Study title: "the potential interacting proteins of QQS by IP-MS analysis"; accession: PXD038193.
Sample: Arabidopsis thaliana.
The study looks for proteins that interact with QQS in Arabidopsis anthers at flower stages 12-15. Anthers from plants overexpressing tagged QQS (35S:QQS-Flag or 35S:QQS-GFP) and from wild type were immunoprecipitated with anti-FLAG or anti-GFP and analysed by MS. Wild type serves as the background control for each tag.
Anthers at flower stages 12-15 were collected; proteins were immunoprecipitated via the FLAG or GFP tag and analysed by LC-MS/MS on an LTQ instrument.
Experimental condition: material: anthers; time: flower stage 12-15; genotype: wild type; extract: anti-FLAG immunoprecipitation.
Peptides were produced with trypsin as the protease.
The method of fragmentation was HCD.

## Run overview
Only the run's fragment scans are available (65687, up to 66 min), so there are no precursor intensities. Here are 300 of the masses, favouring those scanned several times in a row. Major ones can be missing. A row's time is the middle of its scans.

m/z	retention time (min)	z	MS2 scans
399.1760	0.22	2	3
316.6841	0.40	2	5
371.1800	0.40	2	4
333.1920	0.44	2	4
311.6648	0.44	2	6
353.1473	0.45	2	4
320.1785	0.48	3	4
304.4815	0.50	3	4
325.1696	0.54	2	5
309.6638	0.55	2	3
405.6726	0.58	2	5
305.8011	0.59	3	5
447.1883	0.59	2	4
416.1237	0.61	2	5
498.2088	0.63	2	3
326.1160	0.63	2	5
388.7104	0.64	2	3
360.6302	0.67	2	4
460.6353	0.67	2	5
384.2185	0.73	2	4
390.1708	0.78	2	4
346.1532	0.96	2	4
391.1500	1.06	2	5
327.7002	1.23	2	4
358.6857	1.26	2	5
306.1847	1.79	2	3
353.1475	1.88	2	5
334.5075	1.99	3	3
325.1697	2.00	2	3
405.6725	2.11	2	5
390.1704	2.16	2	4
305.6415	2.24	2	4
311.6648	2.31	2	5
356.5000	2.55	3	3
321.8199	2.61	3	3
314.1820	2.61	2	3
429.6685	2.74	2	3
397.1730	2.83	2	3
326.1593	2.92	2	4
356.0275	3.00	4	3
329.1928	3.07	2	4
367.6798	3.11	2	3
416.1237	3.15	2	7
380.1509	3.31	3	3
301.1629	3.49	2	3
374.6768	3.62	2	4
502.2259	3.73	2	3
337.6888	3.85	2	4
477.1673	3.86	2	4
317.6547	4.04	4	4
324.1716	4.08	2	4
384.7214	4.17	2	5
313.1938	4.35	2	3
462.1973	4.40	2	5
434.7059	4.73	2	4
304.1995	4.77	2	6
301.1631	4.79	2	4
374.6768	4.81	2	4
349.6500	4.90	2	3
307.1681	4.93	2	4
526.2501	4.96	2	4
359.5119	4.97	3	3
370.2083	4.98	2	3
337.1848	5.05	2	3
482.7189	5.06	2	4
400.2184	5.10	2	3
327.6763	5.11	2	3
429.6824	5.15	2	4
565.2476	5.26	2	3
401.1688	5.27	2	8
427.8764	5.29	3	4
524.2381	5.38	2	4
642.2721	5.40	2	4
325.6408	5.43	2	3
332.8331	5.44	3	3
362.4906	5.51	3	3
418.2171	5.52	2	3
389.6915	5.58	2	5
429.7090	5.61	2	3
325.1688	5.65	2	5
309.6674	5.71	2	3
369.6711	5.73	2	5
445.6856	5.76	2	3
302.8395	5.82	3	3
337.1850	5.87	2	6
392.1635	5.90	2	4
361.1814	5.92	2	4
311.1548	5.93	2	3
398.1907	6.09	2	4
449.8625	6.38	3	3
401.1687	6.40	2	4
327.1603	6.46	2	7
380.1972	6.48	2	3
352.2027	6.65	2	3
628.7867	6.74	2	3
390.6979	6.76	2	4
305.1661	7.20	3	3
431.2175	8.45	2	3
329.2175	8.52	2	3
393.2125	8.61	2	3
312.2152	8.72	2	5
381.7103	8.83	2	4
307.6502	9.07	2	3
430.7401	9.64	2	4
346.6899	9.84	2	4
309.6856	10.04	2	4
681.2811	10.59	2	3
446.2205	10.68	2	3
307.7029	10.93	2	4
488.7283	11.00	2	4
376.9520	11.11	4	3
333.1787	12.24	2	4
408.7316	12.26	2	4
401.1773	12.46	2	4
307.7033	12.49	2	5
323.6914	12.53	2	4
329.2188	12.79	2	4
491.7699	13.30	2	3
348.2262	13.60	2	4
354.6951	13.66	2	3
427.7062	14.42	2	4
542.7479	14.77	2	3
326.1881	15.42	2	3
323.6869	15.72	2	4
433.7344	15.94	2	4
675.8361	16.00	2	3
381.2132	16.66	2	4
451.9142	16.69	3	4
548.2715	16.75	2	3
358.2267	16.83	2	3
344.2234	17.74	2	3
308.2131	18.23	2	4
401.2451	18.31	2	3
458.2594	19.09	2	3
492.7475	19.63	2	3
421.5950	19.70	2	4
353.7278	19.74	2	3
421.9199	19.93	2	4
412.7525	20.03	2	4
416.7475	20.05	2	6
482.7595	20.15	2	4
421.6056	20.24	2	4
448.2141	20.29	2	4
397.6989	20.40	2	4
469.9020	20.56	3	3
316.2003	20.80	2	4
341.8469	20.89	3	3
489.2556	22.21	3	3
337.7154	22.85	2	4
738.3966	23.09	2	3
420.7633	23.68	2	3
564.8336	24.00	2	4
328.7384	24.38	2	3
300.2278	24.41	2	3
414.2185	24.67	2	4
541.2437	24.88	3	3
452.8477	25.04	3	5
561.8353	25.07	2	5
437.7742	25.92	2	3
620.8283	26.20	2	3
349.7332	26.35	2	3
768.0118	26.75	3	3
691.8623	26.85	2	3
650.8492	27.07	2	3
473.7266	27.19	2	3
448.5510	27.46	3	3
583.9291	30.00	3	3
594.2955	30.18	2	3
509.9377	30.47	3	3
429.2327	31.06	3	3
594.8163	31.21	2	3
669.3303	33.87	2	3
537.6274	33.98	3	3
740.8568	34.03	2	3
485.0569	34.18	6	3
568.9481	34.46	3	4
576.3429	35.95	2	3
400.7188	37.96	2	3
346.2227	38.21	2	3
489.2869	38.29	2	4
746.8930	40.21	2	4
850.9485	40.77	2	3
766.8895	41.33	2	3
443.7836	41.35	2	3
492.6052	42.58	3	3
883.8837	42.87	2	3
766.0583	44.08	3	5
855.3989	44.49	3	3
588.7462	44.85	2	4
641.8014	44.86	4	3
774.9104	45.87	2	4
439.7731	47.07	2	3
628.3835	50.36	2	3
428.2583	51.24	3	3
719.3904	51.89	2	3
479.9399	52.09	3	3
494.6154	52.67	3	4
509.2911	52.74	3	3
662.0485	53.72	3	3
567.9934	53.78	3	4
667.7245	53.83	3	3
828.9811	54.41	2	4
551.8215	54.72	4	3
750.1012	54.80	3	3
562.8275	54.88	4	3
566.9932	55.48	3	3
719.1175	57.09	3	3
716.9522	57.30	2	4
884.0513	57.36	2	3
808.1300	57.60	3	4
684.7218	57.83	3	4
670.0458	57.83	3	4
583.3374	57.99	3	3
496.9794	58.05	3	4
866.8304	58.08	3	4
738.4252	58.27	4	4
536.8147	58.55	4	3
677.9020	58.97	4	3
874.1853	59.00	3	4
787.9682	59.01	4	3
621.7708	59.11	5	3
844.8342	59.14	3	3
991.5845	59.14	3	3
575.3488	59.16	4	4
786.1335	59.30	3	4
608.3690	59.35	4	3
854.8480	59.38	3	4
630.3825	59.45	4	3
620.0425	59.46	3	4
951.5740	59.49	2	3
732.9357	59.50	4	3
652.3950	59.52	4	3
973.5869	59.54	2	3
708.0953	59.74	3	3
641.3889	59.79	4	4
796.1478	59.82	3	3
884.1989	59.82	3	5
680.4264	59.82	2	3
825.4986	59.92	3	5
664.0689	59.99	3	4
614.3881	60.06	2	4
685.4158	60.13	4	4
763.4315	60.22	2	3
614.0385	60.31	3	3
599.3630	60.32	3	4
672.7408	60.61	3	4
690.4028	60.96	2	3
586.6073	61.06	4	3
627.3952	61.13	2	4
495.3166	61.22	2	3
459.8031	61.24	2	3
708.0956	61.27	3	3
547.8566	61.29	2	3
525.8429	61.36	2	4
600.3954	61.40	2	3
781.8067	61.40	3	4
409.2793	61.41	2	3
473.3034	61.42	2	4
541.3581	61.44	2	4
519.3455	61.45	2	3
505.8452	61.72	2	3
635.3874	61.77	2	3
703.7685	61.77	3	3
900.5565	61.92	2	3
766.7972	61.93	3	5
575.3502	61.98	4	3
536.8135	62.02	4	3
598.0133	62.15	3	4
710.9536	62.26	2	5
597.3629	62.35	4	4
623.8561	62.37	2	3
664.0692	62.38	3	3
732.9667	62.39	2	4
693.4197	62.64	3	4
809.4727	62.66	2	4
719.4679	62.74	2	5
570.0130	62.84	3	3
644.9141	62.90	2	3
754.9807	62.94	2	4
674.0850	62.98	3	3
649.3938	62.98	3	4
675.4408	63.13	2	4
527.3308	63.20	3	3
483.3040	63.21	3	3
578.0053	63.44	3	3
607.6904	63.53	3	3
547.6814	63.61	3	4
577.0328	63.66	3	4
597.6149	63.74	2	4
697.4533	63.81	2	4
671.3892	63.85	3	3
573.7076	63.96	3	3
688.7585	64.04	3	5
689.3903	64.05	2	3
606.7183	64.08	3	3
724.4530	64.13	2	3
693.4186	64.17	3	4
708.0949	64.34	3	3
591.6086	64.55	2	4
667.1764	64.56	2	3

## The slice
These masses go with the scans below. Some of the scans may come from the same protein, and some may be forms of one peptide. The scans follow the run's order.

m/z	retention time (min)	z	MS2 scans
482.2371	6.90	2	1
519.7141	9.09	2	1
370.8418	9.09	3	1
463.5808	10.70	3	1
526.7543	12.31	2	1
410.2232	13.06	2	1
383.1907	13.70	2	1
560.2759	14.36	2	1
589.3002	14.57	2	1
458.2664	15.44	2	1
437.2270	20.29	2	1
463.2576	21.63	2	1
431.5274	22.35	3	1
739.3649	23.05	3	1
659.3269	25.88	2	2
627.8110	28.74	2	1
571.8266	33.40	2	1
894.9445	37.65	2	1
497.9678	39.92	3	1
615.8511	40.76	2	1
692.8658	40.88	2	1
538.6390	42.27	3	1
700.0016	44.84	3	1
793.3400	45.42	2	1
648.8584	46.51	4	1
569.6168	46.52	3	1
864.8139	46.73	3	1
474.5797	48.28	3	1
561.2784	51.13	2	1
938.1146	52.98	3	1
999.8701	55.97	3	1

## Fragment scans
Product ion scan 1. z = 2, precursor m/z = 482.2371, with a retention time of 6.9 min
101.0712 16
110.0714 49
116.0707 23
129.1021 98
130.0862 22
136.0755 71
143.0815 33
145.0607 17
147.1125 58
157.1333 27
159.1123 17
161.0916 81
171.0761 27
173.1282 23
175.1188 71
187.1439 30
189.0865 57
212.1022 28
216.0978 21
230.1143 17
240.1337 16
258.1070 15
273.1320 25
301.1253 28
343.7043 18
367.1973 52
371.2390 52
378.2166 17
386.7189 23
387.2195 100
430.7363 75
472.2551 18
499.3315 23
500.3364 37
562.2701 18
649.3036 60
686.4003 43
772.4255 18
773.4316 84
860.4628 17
Labelled peaks: 175.12 = y1 +R, 562.27 = y4 +YSH, 649.30 = y5 +S, 216.10 = b3 +AGS, 273.13 = y4-NH3++, 101.07 = a2, 110.07 = immonium H, 136.08 = immonium Y
Plausible peptides:
1) AGSVSYSHR - high, 99%
From: Aspartyl aminopeptidase-like protein (Q8LF32)

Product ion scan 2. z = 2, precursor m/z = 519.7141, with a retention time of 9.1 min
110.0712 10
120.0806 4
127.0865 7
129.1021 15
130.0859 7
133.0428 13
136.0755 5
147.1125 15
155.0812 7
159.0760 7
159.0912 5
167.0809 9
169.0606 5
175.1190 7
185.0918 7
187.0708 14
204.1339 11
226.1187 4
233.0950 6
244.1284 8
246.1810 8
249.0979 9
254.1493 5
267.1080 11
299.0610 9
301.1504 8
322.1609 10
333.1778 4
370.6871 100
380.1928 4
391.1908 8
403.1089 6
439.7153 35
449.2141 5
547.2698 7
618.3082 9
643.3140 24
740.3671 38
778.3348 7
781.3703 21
Labelled peaks: 147.11 = y1 +K, 246.18 = y2 +V, 547.27 = y5 +ADD, 618.31 = y6 +A, 778.33 = y7 +C[Carbamidomethyl], 129.10 = y1-H2O, 130.09 = y1-NH3, 403.11 = b3-H2O, 233.10 = a2, 133.04 = immonium C(cam)
Plausible peptides:
1) EMC[Carbamidomethyl]AADDVK - fairly high, 90%
From: Aspartyl aminopeptidase-like protein (Q8LF32)

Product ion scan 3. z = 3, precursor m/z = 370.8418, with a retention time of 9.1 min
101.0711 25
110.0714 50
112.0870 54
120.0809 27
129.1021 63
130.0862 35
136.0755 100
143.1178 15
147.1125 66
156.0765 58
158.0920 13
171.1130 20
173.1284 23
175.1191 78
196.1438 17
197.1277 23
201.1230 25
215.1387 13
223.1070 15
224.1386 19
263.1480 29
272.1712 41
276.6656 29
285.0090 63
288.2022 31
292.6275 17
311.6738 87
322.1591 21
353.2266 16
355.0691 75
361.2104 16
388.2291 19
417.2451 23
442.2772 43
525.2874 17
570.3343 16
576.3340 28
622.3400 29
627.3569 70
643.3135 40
Labelled peaks: 175.12 = y1 +R, 388.23 = y3 +VN, 525.29 = y4 +H, 263.15 = y4++, 622.34 = y5 +P, 311.67 = y5++, 361.21 = y6++ +V, 158.09 = y1-NH3, 110.07 = immonium H, 112.09 = immonium R-NH3
Plausible peptides:
1) NC[Carbamidomethyl]DVPHVNR - high, 99%
From: Eukaryotic translation initiation factor 5A-2 (ELF5A-2, Q93VP3) (or a close relative)

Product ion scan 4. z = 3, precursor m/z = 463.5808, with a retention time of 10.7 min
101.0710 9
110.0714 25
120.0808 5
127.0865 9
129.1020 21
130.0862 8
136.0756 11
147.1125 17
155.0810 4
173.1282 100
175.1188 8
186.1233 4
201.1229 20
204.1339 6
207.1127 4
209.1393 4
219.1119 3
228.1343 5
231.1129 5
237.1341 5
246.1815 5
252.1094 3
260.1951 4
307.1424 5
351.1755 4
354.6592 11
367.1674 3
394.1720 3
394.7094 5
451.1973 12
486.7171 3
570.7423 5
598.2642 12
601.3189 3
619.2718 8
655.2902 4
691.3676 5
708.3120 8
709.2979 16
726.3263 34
Labelled peaks: 147.11 = y1 +K, 691.37 = y7, 394.71 = y8++ +P, 252.11 = b2 +HN, 601.32 = b5 +IVH, 129.10 = y1-H2O, 130.09 = y1-NH3, 110.07 = immonium H
Plausible peptides:
1) HNIVHPSAELGSK - medium, 65%
From: Translation initiation factor eIF2B subunit gamma (At5g19485, Q1G3F7), if the peptide is right

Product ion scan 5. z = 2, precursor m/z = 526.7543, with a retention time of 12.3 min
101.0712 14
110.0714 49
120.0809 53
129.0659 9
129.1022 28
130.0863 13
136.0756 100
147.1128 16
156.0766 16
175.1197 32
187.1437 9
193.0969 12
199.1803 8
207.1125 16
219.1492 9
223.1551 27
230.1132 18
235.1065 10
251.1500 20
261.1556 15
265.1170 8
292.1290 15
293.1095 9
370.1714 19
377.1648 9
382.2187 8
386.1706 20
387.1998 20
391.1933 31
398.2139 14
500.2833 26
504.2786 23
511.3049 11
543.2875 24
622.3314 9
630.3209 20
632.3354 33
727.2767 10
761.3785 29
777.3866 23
Labelled peaks: 175.12 = y1 +R, 391.19 = y3 +SE, 504.28 = y4 +I, 632.34 = y5 +Q, 761.38 = y6 +E, 129.07 = b2 +AG, 292.13 = b3 +Y, 101.07 = a2, 136.08 = immonium Y
Plausible peptides:
1) AGYEQISER - high, 99%
From: Aspartyl aminopeptidase-like protein (Q8LF32)

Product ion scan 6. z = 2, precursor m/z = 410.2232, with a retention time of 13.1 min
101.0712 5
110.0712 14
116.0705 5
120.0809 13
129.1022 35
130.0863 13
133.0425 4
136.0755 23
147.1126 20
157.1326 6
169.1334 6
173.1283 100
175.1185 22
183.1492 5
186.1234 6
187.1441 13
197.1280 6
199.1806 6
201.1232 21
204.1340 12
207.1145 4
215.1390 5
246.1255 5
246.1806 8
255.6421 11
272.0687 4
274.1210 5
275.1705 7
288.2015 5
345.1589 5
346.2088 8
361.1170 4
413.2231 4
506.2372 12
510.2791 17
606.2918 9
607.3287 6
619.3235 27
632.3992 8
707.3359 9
Labelled peaks: 147.11 = y1 +K, 204.13 = y2 +G, 275.17 = y3 +A, 346.21 = y4 +A, 506.24 = y5 +C[Carbamidomethyl], 619.32 = y6 +L, 201.12 = b2 +SI, 129.10 = y1-H2O, 130.09 = y1-NH3, 186.12 = y2-H2O, 173.13 = a2, 246.13 = int. LC[Carbamidomethyl]-CO, 274.12 = int. LC[Carbamidomethyl], 345.16 = int. LC[Carbamidomethyl]A, 133.04 = immonium C(cam)
Plausible peptides:
1) SILC[Carbamidomethyl]AAGK - high, 99%
From: Translation initiation factor eIF2B subunit gamma (At5g19485, Q1G3F7)

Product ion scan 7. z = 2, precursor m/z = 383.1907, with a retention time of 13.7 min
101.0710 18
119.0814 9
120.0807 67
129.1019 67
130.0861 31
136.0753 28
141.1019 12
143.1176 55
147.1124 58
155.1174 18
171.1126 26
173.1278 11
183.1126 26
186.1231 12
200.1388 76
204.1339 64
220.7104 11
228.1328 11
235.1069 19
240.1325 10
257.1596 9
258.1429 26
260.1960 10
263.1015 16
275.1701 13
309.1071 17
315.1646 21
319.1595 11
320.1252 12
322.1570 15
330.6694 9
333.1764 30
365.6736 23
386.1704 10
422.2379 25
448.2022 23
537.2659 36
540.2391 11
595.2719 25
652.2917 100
Labelled peaks: 147.11 = y1 +K, 204.13 = y2 +G, 333.18 = y3 +E, 448.20 = y4 +D, 595.27 = y5 +F, 652.29 = y6 +G, 171.11 = b2 +LG, 129.10 = y1-H2O, 130.09 = y1-NH3, 186.12 = y2-H2O, 315.16 = y3-H2O, 143.12 = a2, 235.11 = int. FD-CO, 263.10 = int. FD, 320.13 = int. GFD, 120.08 = immonium F
Plausible peptides:
1) LGFDEGK - high, 98%
From: Eukaryotic translation initiation factor 5A-2 (ELF5A-2, Q93VP3)

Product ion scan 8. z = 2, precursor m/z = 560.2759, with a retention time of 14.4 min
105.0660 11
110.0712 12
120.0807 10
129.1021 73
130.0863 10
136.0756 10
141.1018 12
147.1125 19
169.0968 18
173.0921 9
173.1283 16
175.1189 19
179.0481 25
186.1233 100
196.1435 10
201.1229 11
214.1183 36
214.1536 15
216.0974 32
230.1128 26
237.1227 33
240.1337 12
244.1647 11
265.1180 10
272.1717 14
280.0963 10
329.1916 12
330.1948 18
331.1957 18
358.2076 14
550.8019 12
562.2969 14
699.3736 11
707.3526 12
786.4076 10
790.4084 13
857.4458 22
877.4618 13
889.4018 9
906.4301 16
Labelled peaks: 230.11 = y2 +PN, 358.21 = y3 +K, 562.30 = y5 +GF, 906.43 = y8 +NTE, 214.12 = b2 +NV, 889.40 = y8-NH3, 186.12 = a2, 120.08 = immonium F
Plausible peptides:
1) NVNTEGFKPN - medium, 75%
From: Aspartyl aminopeptidase-like protein (Q8LF32), if the peptide is right

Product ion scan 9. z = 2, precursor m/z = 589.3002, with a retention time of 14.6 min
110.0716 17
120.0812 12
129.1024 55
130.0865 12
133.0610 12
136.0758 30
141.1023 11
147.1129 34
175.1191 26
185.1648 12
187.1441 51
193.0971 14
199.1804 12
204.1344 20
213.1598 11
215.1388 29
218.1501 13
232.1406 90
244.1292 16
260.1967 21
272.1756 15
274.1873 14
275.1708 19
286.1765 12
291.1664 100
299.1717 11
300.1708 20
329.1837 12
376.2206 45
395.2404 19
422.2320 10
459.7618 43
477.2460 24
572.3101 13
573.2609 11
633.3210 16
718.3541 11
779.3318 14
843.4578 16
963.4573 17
Labelled peaks: 147.11 = y1 +K, 275.17 = y2 +Q, 779.33 = y7, 963.46 = y9 +AL, 215.14 = b2 +TI, 286.18 = b3 +A, 129.10 = y1-H2O, 130.09 = y1-NH3, 329.18 = y3-NH3, 187.14 = a2
Plausible peptides:
1) TIALC[Carbamidomethyl]GSEAQK - high, 99%
From: Acyl-coenzyme A oxidase 4, peroxisomal (ACX4, Q96329)

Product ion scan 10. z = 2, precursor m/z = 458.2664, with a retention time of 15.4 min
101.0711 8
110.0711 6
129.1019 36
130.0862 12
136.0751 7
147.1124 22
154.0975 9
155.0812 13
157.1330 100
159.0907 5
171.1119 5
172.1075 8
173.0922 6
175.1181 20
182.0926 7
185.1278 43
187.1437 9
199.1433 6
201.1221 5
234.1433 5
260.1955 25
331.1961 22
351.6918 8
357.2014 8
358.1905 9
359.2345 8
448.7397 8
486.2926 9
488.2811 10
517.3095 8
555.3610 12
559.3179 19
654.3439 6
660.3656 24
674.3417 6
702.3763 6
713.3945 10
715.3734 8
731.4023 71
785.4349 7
Labelled peaks: 175.12 = y1 +R, 488.28 = y4 +EIA, 559.32 = y5 +A, 660.37 = y6 +T, 731.40 = y7 +A, 185.13 = b2 +AI, 713.39 = y7-H2O, 357.20 = y7-H2O++, 157.13 = a2, 155.08 = int. AT-H2O, 173.09 = int. AT
Plausible peptides:
1) AIATAEIAR - high, 99%
From: Acyl-coenzyme A oxidase 4, peroxisomal (ACX4, Q96329)

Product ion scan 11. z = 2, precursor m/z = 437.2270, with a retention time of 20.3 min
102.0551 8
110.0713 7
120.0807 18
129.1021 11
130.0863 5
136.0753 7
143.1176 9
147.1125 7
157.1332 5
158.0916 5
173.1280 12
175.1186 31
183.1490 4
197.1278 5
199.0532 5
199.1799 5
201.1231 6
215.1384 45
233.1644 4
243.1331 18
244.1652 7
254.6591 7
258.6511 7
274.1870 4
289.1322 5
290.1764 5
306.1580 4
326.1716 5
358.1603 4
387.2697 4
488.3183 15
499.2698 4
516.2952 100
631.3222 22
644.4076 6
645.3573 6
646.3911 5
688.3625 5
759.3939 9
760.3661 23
Labelled peaks: 175.12 = y1 +R, 306.16 = y2 +M, 516.30 = y4 +PI, 258.65 = y4++, 631.32 = y5 +D, 760.37 = y6 +E, 243.13 = b2 +IE, 358.16 = b3 +D, 158.09 = y1-NH3, 289.13 = y2-NH3, 499.27 = y4-NH3, 215.14 = a2, 326.17 = int. DPI, 102.06 = immonium E
Plausible peptides:
1) IEDPIMR - fairly high, 95%
From: Aspartyl aminopeptidase-like protein (Q8LF32)

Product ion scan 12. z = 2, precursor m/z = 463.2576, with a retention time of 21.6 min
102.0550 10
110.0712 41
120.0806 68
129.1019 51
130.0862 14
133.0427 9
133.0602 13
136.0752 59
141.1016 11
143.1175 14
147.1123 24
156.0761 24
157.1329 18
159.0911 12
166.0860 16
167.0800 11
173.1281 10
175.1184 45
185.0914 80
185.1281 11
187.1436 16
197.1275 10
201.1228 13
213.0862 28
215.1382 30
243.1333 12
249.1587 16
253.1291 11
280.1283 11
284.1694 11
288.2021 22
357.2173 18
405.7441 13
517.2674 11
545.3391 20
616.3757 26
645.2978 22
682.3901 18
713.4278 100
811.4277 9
Labelled peaks: 175.12 = y1 +R, 288.20 = y2 +I, 545.34 = y5 +GIS, 616.38 = y6 +A, 713.43 = y7 +P, 357.22 = y7++, 405.74 = y8++ +P, 213.09 = b2 +DP, 185.09 = a2
Plausible peptides:
1) DPPAGISIR - high, 99%
From: Cytochrome c1 1, heme protein, mitochondrial (CYC1-1, Q9LK29) (or a close relative)

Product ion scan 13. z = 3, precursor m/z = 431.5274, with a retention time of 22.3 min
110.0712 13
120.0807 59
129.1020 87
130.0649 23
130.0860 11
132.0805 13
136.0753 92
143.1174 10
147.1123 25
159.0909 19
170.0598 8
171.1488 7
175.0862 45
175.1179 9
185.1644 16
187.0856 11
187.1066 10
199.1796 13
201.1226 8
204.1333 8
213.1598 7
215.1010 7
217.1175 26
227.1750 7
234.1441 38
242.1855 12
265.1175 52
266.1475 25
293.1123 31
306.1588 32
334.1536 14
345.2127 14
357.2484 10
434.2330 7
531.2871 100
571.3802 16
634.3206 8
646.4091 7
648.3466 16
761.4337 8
Labelled peaks: 147.11 = y1 +K, 204.13 = y2 +G, 129.10 = y1-H2O, 130.09 = y1-NH3, 187.11 = y2-NH3, 110.07 = immonium H, 136.08 = immonium Y, 159.09 = immonium W
Plausible peptides:
1) WWEHYDATGK - low, 60%
From: Protein LIKE EARLY STARVATION, chloroplastic (LESV, Q5EAH9), if the peptide is right

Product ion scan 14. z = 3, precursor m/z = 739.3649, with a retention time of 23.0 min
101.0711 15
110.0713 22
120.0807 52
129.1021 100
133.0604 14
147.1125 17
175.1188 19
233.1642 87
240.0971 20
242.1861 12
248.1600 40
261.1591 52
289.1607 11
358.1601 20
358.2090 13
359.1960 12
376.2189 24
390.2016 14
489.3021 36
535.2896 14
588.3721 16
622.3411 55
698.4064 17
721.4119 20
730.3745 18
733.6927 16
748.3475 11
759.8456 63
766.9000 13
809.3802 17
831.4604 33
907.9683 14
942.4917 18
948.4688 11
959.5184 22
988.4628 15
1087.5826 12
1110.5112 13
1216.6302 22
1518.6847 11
Labelled peaks: 175.12 = y1 +R, 289.16 = y2 +N, 622.34 = y5 +PHV, 721.41 = y6 +V, 1110.51 = y9 +NC[Carbamidomethyl]D, 1518.68 = y13, 759.85 = y13++, 809.38 = y14++ +V, 242.19 = b2 +KL, 698.41 = b6, 748.35 = b13++, 733.69 = parent-NH3+++, 358.16 = int. LED, 110.07 = immonium H
Plausible peptides:
1) KLEDIVPSSHNC[Carbamidomethyl]DVPHVNR - fairly high, 90%
From: Eukaryotic translation initiation factor 5A-2 (ELF5A-2, Q93VP3) (or a close relative)
Likely interfering peptide: FLEQQNQVLQTK (2+, m/z 738.40): 147.11 = y1, 248.16 = y2, 261.16 = b2, 376.22 = y3, 390.20 = b3, 489.30 = y4, 588.37 = y5

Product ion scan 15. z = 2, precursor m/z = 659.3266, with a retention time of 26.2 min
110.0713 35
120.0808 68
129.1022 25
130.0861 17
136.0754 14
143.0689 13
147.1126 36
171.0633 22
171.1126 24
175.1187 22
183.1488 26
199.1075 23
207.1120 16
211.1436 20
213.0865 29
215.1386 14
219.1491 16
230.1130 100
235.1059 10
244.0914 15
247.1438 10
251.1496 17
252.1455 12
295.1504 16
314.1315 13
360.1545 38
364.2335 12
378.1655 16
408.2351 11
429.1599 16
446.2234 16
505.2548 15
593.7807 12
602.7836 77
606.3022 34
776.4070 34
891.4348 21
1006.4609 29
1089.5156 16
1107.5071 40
Labelled peaks: 175.12 = y1 +R, 505.25 = y4 +AQM, 606.30 = y5 +T, 776.41 = y7 +GL, 891.43 = y8 +D, 446.22 = y8++, 1006.46 = y9 +D, 1107.51 = y10 +T, 602.78 = y11++ +P, 211.14 = b2 +LP, 593.78 = y11-H2O++, 183.15 = a2, 314.13 = int. PTD, 429.16 = int. PTDD
Plausible peptides:
1) LPTDDGLTAQMR - high, 99%
From: Eukaryotic translation initiation factor 5A-2 (ELF5A-2, Q93VP3)

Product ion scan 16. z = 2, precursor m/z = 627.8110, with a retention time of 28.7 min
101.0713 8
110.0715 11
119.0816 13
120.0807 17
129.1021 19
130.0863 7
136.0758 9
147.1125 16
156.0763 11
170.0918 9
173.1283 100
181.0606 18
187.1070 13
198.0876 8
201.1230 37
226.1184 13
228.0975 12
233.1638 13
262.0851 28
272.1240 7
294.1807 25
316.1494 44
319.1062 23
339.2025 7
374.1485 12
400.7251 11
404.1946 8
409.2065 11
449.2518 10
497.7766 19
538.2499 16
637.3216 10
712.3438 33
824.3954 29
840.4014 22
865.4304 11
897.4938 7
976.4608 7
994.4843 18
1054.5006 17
Labelled peaks: 156.08 = y1 +H, 374.15 = y3 +SM, 712.34 = y6 +PQL, 840.40 = y8 +GA, 1054.50 = y10 +DV, 201.12 = b2 +TV, 316.15 = b3 +D, 173.13 = a2, 226.12 = int. PQ, 272.12 = int. DVG, 339.20 = int. PQL, 101.07 = immonium Q, 110.07 = immonium H
Plausible peptides:
1) TVDVGAPQLSMH - high, 99%
From: Aspartyl aminopeptidase-like protein (Q8LF32)

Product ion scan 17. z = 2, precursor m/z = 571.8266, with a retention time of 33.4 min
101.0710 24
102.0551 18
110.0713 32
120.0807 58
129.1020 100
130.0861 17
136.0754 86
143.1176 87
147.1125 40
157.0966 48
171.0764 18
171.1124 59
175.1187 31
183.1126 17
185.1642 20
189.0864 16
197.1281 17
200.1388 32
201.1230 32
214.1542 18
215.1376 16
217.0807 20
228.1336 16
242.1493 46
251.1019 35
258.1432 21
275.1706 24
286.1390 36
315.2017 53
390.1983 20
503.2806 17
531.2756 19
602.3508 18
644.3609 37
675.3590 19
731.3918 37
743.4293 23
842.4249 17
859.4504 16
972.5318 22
Labelled peaks: 147.11 = y1 +K, 275.17 = y2 +Q, 390.20 = y3 +D, 503.28 = y4 +L, 602.35 = y5 +V, 731.39 = y6 +E, 859.45 = y7 +Q, 972.53 = y8 +L, 171.11 = b2 +AV, 129.10 = y1-H2O, 130.09 = y1-NH3, 258.14 = y2-NH3, 842.42 = y7-NH3, 143.12 = a2, 101.07 = immonium Q, 102.06 = immonium E
Plausible peptides:
1) AVLQEVLDQK - high, 99%
From: Translation initiation factor eIF2B subunit gamma (At5g19485, Q1G3F7)

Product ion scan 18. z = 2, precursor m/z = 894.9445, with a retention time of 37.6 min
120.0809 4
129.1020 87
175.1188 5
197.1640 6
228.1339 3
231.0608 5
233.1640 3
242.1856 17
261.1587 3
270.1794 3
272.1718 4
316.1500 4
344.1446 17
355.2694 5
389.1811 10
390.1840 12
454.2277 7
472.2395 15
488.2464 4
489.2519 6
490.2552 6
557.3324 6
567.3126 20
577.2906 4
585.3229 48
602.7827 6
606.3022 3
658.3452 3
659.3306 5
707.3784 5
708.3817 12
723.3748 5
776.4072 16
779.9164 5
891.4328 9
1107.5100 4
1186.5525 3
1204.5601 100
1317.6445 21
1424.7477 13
Against scan 15, this peptide measures about 471.24 Da heavier. Shared peaks include that scan's y1, y5, y7, y8, y10 and y11++.
Labelled peaks: 175.12 = y1 +R, 606.30 = y5, 776.41 = y7 +GL, 891.43 = y8 +D, 1107.51 = y10 +TD, 1204.56 = y11 +P, 602.78 = y11++, 1317.64 = y12 +L, 659.33 = y12++, 723.37 = y13++ +K, 779.92 = y14++ +L, 231.06 = b2 +DD, 344.14 = b3 +L, 472.24 = b4 +K, 585.32 = b5 +L, 1186.55 = y11-H2O, 454.23 = b4-H2O, 567.31 = b5-H2O, 316.15 = a3, 557.33 = a5, 242.19 = int. LK, 355.27 = int. LKL
Plausible peptides:
1) DDLKLPTDDGLTAQMR - high, 99%
From: Eukaryotic translation initiation factor 5A-2 (ELF5A-2, Q93VP3)

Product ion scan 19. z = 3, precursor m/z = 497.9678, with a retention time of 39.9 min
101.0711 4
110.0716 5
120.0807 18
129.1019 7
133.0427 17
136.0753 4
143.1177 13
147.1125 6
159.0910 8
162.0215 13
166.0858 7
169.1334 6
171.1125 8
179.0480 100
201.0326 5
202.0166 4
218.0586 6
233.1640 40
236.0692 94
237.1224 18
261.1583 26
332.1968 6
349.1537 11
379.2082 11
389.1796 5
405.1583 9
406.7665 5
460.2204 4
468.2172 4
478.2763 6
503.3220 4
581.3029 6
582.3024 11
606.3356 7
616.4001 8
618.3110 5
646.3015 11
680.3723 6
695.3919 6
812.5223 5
Labelled peaks: 147.11 = y1 +K, 503.32 = y5, 616.40 = y6 +L, 812.52 = y8 +PV, 406.77 = y8++, 468.22 = b4, 581.30 = b5 +L, 680.37 = b6 +V, 129.10 = y1-H2O, 101.07 = immonium Q, 110.07 = immonium H
Plausible peptides:
1) TQTHLVPVLATAIK - fairly high, 90%
From: Aspartyl aminopeptidase-like protein (Q8LF32)

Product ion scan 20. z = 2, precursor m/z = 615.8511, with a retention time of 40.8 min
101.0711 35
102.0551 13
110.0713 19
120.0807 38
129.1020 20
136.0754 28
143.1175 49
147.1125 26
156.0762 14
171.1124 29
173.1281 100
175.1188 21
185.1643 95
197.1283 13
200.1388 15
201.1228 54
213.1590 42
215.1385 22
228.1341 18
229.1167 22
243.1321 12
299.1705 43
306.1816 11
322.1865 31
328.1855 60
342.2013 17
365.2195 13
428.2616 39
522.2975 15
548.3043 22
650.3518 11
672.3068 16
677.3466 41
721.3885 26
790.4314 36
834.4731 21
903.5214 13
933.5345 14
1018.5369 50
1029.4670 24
Labelled peaks: 147.11 = y1 +K, 548.30 = y5, 677.35 = y6 +E, 790.43 = y7 +L, 903.52 = y8 +L, 1018.54 = y9 +D, 213.16 = b2 +VL, 328.19 = b3 +D, 129.10 = y1-H2O, 185.16 = a2, 342.20 = int. LDL, 102.06 = immonium E
Plausible peptides:
1) VLDLLESSNLK - high, 99%
From: Translation initiation factor eIF2B subunit gamma (At5g19485, Q1G3F7)

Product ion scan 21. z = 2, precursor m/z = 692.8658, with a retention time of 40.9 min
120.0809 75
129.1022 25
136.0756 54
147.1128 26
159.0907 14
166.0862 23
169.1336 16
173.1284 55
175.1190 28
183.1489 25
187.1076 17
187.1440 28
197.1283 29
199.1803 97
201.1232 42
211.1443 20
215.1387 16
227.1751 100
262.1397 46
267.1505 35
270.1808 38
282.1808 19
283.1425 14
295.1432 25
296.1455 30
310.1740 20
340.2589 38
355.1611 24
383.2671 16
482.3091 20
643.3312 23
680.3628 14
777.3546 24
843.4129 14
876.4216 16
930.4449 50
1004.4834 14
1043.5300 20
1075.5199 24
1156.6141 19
Labelled peaks: 175.12 = y1 +R, 777.35 = y6, 876.42 = y7 +V, 1004.48 = y8 +Q, 1075.52 = y9 +A, 643.33 = y11++ +PL, 197.13 = b2 +VP, 169.13 = a2
Plausible peptides:
1) VPLAQVVEDC[Carbamidomethyl]VR - fairly high, 90%
From: Uncharacterized protein (Q9FLB8)

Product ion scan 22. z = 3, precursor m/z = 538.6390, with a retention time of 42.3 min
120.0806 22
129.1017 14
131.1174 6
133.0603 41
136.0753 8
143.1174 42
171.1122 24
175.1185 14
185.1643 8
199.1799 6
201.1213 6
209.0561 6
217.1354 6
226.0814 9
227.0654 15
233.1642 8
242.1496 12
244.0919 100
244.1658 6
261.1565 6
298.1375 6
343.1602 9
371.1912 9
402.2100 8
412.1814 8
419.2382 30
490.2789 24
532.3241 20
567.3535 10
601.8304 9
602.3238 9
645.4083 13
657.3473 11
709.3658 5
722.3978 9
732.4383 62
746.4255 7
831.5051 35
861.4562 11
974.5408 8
Against scan 17, the neutral mass is about 471.26 Da heavier. The peaks in common include that scan's b2. Shifted by that mass: scan 17's y2 to 746.43 (y6 here), y3 to 861.46 (y7 here), y4 to 974.54 (y8 here).
Labelled peaks: 175.12 = y1 +R, 490.28 = y4 +PAF, 746.43 = y6 +QK, 861.46 = y7 +D, 974.54 = y8 +L, 601.83 = y10++ +EV, 722.40 = y12++ +LQ, 171.11 = b2 +AV, 657.35 = y11-NH3++, 143.12 = a2, 371.19 = int. LQE, 120.08 = immonium F
Plausible peptides:
1) AVLQEVLDQKPAFR - fairly high, 95%
From: Translation initiation factor eIF2B subunit gamma (At5g19485, Q1G3F7)

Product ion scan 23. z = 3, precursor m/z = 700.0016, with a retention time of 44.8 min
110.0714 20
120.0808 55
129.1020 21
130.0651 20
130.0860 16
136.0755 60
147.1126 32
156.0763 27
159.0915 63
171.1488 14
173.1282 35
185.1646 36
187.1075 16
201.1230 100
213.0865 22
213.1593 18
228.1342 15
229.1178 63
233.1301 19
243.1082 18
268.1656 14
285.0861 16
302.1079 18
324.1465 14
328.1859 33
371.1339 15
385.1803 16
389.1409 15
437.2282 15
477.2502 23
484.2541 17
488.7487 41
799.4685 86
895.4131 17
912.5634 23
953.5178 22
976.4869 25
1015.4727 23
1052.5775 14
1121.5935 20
Labelled peaks: 147.11 = y1 +K, 477.25 = y4 +C[Carbamidomethyl]AV, 976.49 = y8, 488.75 = y8++, 229.12 = b2 +DI, 328.19 = b3 +V, 129.10 = y1-H2O, 130.09 = y1-NH3, 1015.47 = y9-H2O, 201.12 = a2
Plausible peptides:
1) DIVVSVM[Oxidation]SSMGEEQIC[Carbamidomethyl]AVK - low, 50%
2) DIVVSVMSSM[Oxidation]GEEQIC[Carbamidomethyl]AVK - very low, 35%
From: Eukaryotic translation initiation factor 5A-2 (ELF5A-2, Q93VP3)

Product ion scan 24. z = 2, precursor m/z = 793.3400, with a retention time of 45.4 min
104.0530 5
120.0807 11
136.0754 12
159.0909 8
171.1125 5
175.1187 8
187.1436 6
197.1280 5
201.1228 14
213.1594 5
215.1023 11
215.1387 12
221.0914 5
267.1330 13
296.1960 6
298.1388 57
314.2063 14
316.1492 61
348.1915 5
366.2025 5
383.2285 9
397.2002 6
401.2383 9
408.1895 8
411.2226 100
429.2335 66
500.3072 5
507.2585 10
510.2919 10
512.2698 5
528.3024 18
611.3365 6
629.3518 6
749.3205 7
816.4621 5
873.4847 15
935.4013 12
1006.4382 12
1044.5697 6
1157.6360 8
Labelled peaks: 175.12 = y1 +R, 749.32 = y6, 935.40 = y7 +W, 1006.44 = y8 +A, 221.09 = b2 +YG, 104.05 = immonium M, 136.08 = immonium Y, 159.09 = immonium W
Plausible peptides:
1) YGMDLAWC[Carbamidomethyl]EAVDR - fairly high, 90%
From: COP9 signalosome complex subunit 1 (CSN1, P45432)

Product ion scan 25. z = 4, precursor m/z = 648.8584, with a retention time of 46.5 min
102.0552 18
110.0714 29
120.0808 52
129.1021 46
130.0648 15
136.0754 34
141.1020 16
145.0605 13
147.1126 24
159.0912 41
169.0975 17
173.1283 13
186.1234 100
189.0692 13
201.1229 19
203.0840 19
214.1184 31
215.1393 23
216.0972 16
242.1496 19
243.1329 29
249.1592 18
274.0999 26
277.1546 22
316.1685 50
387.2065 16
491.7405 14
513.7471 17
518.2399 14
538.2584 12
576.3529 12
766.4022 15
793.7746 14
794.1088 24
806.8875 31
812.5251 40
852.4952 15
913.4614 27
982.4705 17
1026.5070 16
Labelled peaks: 147.11 = y1 +K, 812.53 = y8, 793.77 = y22+++, 214.12 = b2 +NV, 129.10 = y1-H2O, 186.12 = a2, 102.06 = immonium E, 110.07 = immonium H, 120.08 = immonium F, 794.11 = y22+++ isotope
Plausible peptides:
1) NVNTEGFKPNTQTHLVPVLATAIK - low, 60%
From: Aspartyl aminopeptidase-like protein (Q8LF32), if the peptide is right

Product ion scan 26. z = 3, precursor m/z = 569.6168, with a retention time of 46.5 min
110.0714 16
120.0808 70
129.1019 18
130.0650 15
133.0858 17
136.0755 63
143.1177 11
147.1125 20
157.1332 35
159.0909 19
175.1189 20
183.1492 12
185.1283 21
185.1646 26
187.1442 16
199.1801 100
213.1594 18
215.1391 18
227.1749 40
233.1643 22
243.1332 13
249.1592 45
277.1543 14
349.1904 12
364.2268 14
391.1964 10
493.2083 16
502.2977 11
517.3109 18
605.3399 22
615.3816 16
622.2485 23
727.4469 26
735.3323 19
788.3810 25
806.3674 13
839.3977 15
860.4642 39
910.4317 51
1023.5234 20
Labelled peaks: 147.11 = y1 +K, 493.21 = y4 +C[Carbamidomethyl]EG, 622.25 = y5 +E, 735.33 = y6 +L, 806.37 = y7 +A, 788.38 = b7, 129.10 = y1-H2O, 120.08 = immonium F
Plausible peptides:
1) VPFISEDIALEC[Carbamidomethyl]EGK - fairly high, 90%
From: Photosystem I reaction center subunit N, chloroplastic (PSAN, P49107)

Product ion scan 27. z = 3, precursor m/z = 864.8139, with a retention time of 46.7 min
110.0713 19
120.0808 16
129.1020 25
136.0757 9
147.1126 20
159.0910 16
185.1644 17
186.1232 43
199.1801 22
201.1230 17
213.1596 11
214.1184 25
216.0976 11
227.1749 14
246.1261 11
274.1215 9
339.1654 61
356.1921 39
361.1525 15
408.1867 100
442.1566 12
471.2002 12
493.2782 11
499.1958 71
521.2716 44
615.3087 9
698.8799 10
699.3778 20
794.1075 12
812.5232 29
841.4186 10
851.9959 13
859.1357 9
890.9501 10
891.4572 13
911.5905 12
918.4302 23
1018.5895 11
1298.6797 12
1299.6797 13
Labelled peaks: 147.11 = y1 +K, 812.52 = y8, 911.59 = y9 +V, 852.00 = y16++, 214.12 = b2 +NV, 841.42 = b15++, 890.95 = b16++ +V, 129.10 = y1-H2O, 186.12 = a2, 859.14 = parent-NH3+++, 110.07 = immonium H, 120.08 = immonium F, 891.46 = b16++ isotope
Plausible peptides:
1) NVNTEGFKPNTQTHLVPVLATAIK - low, 60%
From: Aspartyl aminopeptidase-like protein (Q8LF32), if the peptide is right

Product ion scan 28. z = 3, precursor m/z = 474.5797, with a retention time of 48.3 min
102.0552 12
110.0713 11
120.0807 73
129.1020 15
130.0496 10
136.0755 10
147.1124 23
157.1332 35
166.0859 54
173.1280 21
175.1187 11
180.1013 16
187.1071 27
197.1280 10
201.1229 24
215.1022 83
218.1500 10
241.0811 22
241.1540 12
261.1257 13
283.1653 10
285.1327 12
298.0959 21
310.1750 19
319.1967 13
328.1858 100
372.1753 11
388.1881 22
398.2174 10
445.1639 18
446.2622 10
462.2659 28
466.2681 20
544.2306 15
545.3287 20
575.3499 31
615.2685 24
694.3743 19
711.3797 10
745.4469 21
Labelled peaks: 147.11 = y1 +K, 218.15 = y2 +A, 319.20 = y3 +T, 466.27 = y4 +F, 694.37 = y6 +DI, 298.10 = b2 +C[Carbamidomethyl]H, 445.16 = b3 +F, 544.23 = b4 +V, 615.27 = b5 +A, 129.10 = y1-H2O, 201.12 = y2-NH3, 110.07 = immonium H, 120.08 = immonium F
Plausible peptides:
1) C[Carbamidomethyl]HFVAIDIFTAK - high, 99%
From: Eukaryotic translation initiation factor 5A-2 (ELF5A-2, Q93VP3)

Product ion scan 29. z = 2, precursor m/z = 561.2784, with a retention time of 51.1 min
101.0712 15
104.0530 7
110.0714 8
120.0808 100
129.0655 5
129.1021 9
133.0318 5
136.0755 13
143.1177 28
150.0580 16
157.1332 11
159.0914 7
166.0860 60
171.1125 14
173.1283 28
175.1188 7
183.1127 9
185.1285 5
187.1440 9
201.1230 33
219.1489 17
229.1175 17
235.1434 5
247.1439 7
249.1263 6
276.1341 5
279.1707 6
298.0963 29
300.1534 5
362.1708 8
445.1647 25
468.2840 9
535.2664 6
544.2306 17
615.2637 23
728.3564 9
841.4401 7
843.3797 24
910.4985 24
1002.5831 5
Relative to scan 28, the neutral mass is about 300.18 Da lighter. The peaks in common include scan 28's b2, b3, b4 and b5.
Labelled peaks: 166.09 = y1 +F, 279.17 = y2 +I, 298.10 = b2 +C[Carbamidomethyl]H, 445.16 = b3 +F, 544.23 = b4 +V, 615.26 = b5 +A, 728.36 = b6 +I, 843.38 = b7 +D, 143.12 = int. VA-CO, 157.13 = int. AI-CO, 171.11 = int. VA, 185.13 = int. AI, 201.12 = int. ID-CO, 219.15 = int. FV-CO, 229.12 = int. ID, 247.14 = int. FV, 300.15 = int. AID, 110.07 = immonium H, 120.08 = immonium F
Plausible peptides:
1) C[Carbamidomethyl]HFVAIDIF - high, 99%
From: Eukaryotic translation initiation factor 5A-2 (ELF5A-2, Q93VP3) (or a close relative)

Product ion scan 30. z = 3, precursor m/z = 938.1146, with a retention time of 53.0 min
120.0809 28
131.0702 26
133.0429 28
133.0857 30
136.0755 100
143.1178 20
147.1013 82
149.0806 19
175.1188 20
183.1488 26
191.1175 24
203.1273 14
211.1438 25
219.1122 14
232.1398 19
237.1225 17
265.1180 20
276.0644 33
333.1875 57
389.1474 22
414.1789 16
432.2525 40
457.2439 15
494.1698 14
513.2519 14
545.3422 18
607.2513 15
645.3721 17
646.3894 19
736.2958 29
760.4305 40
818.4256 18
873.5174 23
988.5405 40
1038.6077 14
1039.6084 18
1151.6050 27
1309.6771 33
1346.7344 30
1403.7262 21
Labelled peaks: 175.12 = y1 +R, 232.14 = y2 +G, 333.19 = y3 +T, 432.25 = y4 +V, 545.34 = y5 +L, 646.39 = y6 +T, 760.43 = y7 +N, 873.52 = y8 +I, 988.54 = y9 +D, 1151.61 = y10 +Y, 1309.68 = y12 +GT, 219.11 = b2 +AF, 494.17 = b4 +C[Carbamidomethyl]D, 607.25 = b5 +L, 736.30 = b6 +E, 191.12 = a2, 183.15 = int. PI-CO, 211.14 = int. PI, 237.12 = int. YT-CO, 265.12 = int. YT, 276.06 = int. C[Carbamidomethyl]D, 389.15 = int. C[Carbamidomethyl]DL, 120.08 = immonium F, 133.04 = immonium C(cam), 136.08 = immonium Y
Plausible peptides:
1) AFC[Carbamidomethyl]DLEPIYTYEGTYDINTLVTGR at M+1 - high, 99%
From: Acyl-coenzyme A oxidase 4, peroxisomal (ACX4, Q96329)

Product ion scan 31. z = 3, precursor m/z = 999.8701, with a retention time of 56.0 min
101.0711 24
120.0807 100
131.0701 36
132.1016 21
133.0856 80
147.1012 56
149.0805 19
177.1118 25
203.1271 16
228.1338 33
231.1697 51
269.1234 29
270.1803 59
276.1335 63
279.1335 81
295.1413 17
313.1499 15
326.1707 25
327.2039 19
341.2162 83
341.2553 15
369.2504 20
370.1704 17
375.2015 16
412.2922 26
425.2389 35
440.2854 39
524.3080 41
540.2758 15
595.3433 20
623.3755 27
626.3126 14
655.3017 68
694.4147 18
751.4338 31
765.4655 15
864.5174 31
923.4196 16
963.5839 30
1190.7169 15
Labelled peaks: 132.10 = y1 +L, 231.17 = y2 +V, 270.18 = b3 +VGL, 369.25 = b4 +V, 440.29 = b5 +A, 864.52 = b9, 963.58 = b10 +V, 1190.72 = b12 +VQ, 341.22 = y3-H2O, 341.26 = a4, 412.29 = a5, 269.12 = int. PGN, 295.14 = int. PSQ-H2O, 313.15 = int. PSQ, 326.17 = int. PID, 327.20 = int. VVQ, 370.17 = int. PGNT, 375.20 = int. FQV, 425.24 = int. PIDV, 524.31 = int. PIDVV, 540.28 = int. PGNTGL, 623.38 = int. PIDVVV, 101.07 = immonium Q, 120.08 = immonium F
Plausible peptides:
1) VGLVAPIDVVVQPGNTGLDPSQTSFFQVL - fairly high, 90%
From: Large ribosomal subunit protein uL10y (RPP0B, Q42112) (or a close relative)

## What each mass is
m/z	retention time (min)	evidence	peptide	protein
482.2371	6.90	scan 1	AGSVSYSHR	Aspartyl aminopeptidase-like protein (Q8LF32)
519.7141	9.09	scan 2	EMC[Carbamidomethyl]AADDVK	Aspartyl aminopeptidase-like protein (Q8LF32)
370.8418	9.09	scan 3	NC[Carbamidomethyl]DVPHVNR	ELF5A-2 (or a close relative)
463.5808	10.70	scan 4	HNIVHPSAELGSK (uncertain)	Translation initiation factor eIF2B subunit gamma (Q1G3F7), if the peptide is right
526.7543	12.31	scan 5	AGYEQISER	Aspartyl aminopeptidase-like protein (Q8LF32)
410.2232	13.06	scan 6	SILC[Carbamidomethyl]AAGK	Translation initiation factor eIF2B subunit gamma (Q1G3F7)
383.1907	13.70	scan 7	LGFDEGK	ELF5A-2
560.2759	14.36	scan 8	NVNTEGFKPN (uncertain)	Aspartyl aminopeptidase-like protein (Q8LF32), if the peptide is right
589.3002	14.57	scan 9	TIALC[Carbamidomethyl]GSEAQK	ACX4
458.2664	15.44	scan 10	AIATAEIAR	ACX4
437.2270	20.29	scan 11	IEDPIMR	Aspartyl aminopeptidase-like protein (Q8LF32)
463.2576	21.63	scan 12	DPPAGISIR	CYC1-1 (or a close relative)
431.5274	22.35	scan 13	WWEHYDATGK (uncertain)	LESV, if the peptide is right
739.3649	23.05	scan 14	KLEDIVPSSHNC[Carbamidomethyl]DVPHVNR	ELF5A-2 (or a close relative)
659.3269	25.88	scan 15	LPTDDGLTAQMR	ELF5A-2
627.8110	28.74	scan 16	TVDVGAPQLSMH	Aspartyl aminopeptidase-like protein (Q8LF32)
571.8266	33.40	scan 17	AVLQEVLDQK	Translation initiation factor eIF2B subunit gamma (Q1G3F7)
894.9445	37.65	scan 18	DDLKLPTDDGLTAQMR	ELF5A-2
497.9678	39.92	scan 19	TQTHLVPVLATAIK	Aspartyl aminopeptidase-like protein (Q8LF32)
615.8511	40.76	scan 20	VLDLLESSNLK	Translation initiation factor eIF2B subunit gamma (Q1G3F7)
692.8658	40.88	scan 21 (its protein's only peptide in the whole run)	VPLAQVVEDC[Carbamidomethyl]VR	Uncharacterized protein (Q9FLB8) (rests on one peptide)
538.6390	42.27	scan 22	AVLQEVLDQKPAFR	Translation initiation factor eIF2B subunit gamma (Q1G3F7)
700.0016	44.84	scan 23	DIVVSVM[Oxidation]SSMGEEQIC[Carbamidomethyl]AVK (site uncertain)	ELF5A-2
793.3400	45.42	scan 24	YGMDLAWC[Carbamidomethyl]EAVDR	CSN1
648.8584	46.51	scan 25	NVNTEGFKPNTQTHLVPVLATAIK (uncertain)	Aspartyl aminopeptidase-like protein (Q8LF32), if the peptide is right
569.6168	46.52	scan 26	VPFISEDIALEC[Carbamidomethyl]EGK	PSAN
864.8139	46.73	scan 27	NVNTEGFKPNTQTHLVPVLATAIK (uncertain)	Aspartyl aminopeptidase-like protein (Q8LF32), if the peptide is right
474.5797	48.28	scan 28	C[Carbamidomethyl]HFVAIDIFTAK	ELF5A-2
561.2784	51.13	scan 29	C[Carbamidomethyl]HFVAIDIF	ELF5A-2 (or a close relative)
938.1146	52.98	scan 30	AFC[Carbamidomethyl]DLEPIYTYEGTYDINTLVTGR at M+1	ACX4
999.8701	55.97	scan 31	VGLVAPIDVVVQPGNTGLDPSQTSFFQVL	RPP0B (or a close relative)

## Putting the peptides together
- Scans 1, 2, 5, 11, 16 and 19: 6 peptides of Aspartyl aminopeptidase-like protein (Q8LF32). These scans cover residues 34-42, 136-144, 148-154, 175-188, 430-441 and 445-453 of its 477 residues. Scans 8, 25 and 27 may belong here too.
- Scans 3, 7, 14, 15, 18, 23, 28 and 29: 8 peptides of Eukaryotic translation initiation factor 5A-2 (ELF5A-2, Q93VP3). These scans cover residues 57-87 and 112-153 of its 159 residues. 3 of the peptides could also come from a close relative.
- Scans 6, 17, 20 and 22: 4 peptides of Translation initiation factor eIF2B subunit gamma (At5g19485, Q1G3F7). These scans cover residues 40-50, 193-200 and 218-231 of its 456 residues. Scan 4 may belong here too.
- Scans 9, 10 and 30: 3 peptides of Acyl-coenzyme A oxidase 4, peroxisomal (ACX4, Q96329). These scans cover residues 119-127, 146-156 and 397-420 of its 436 residues.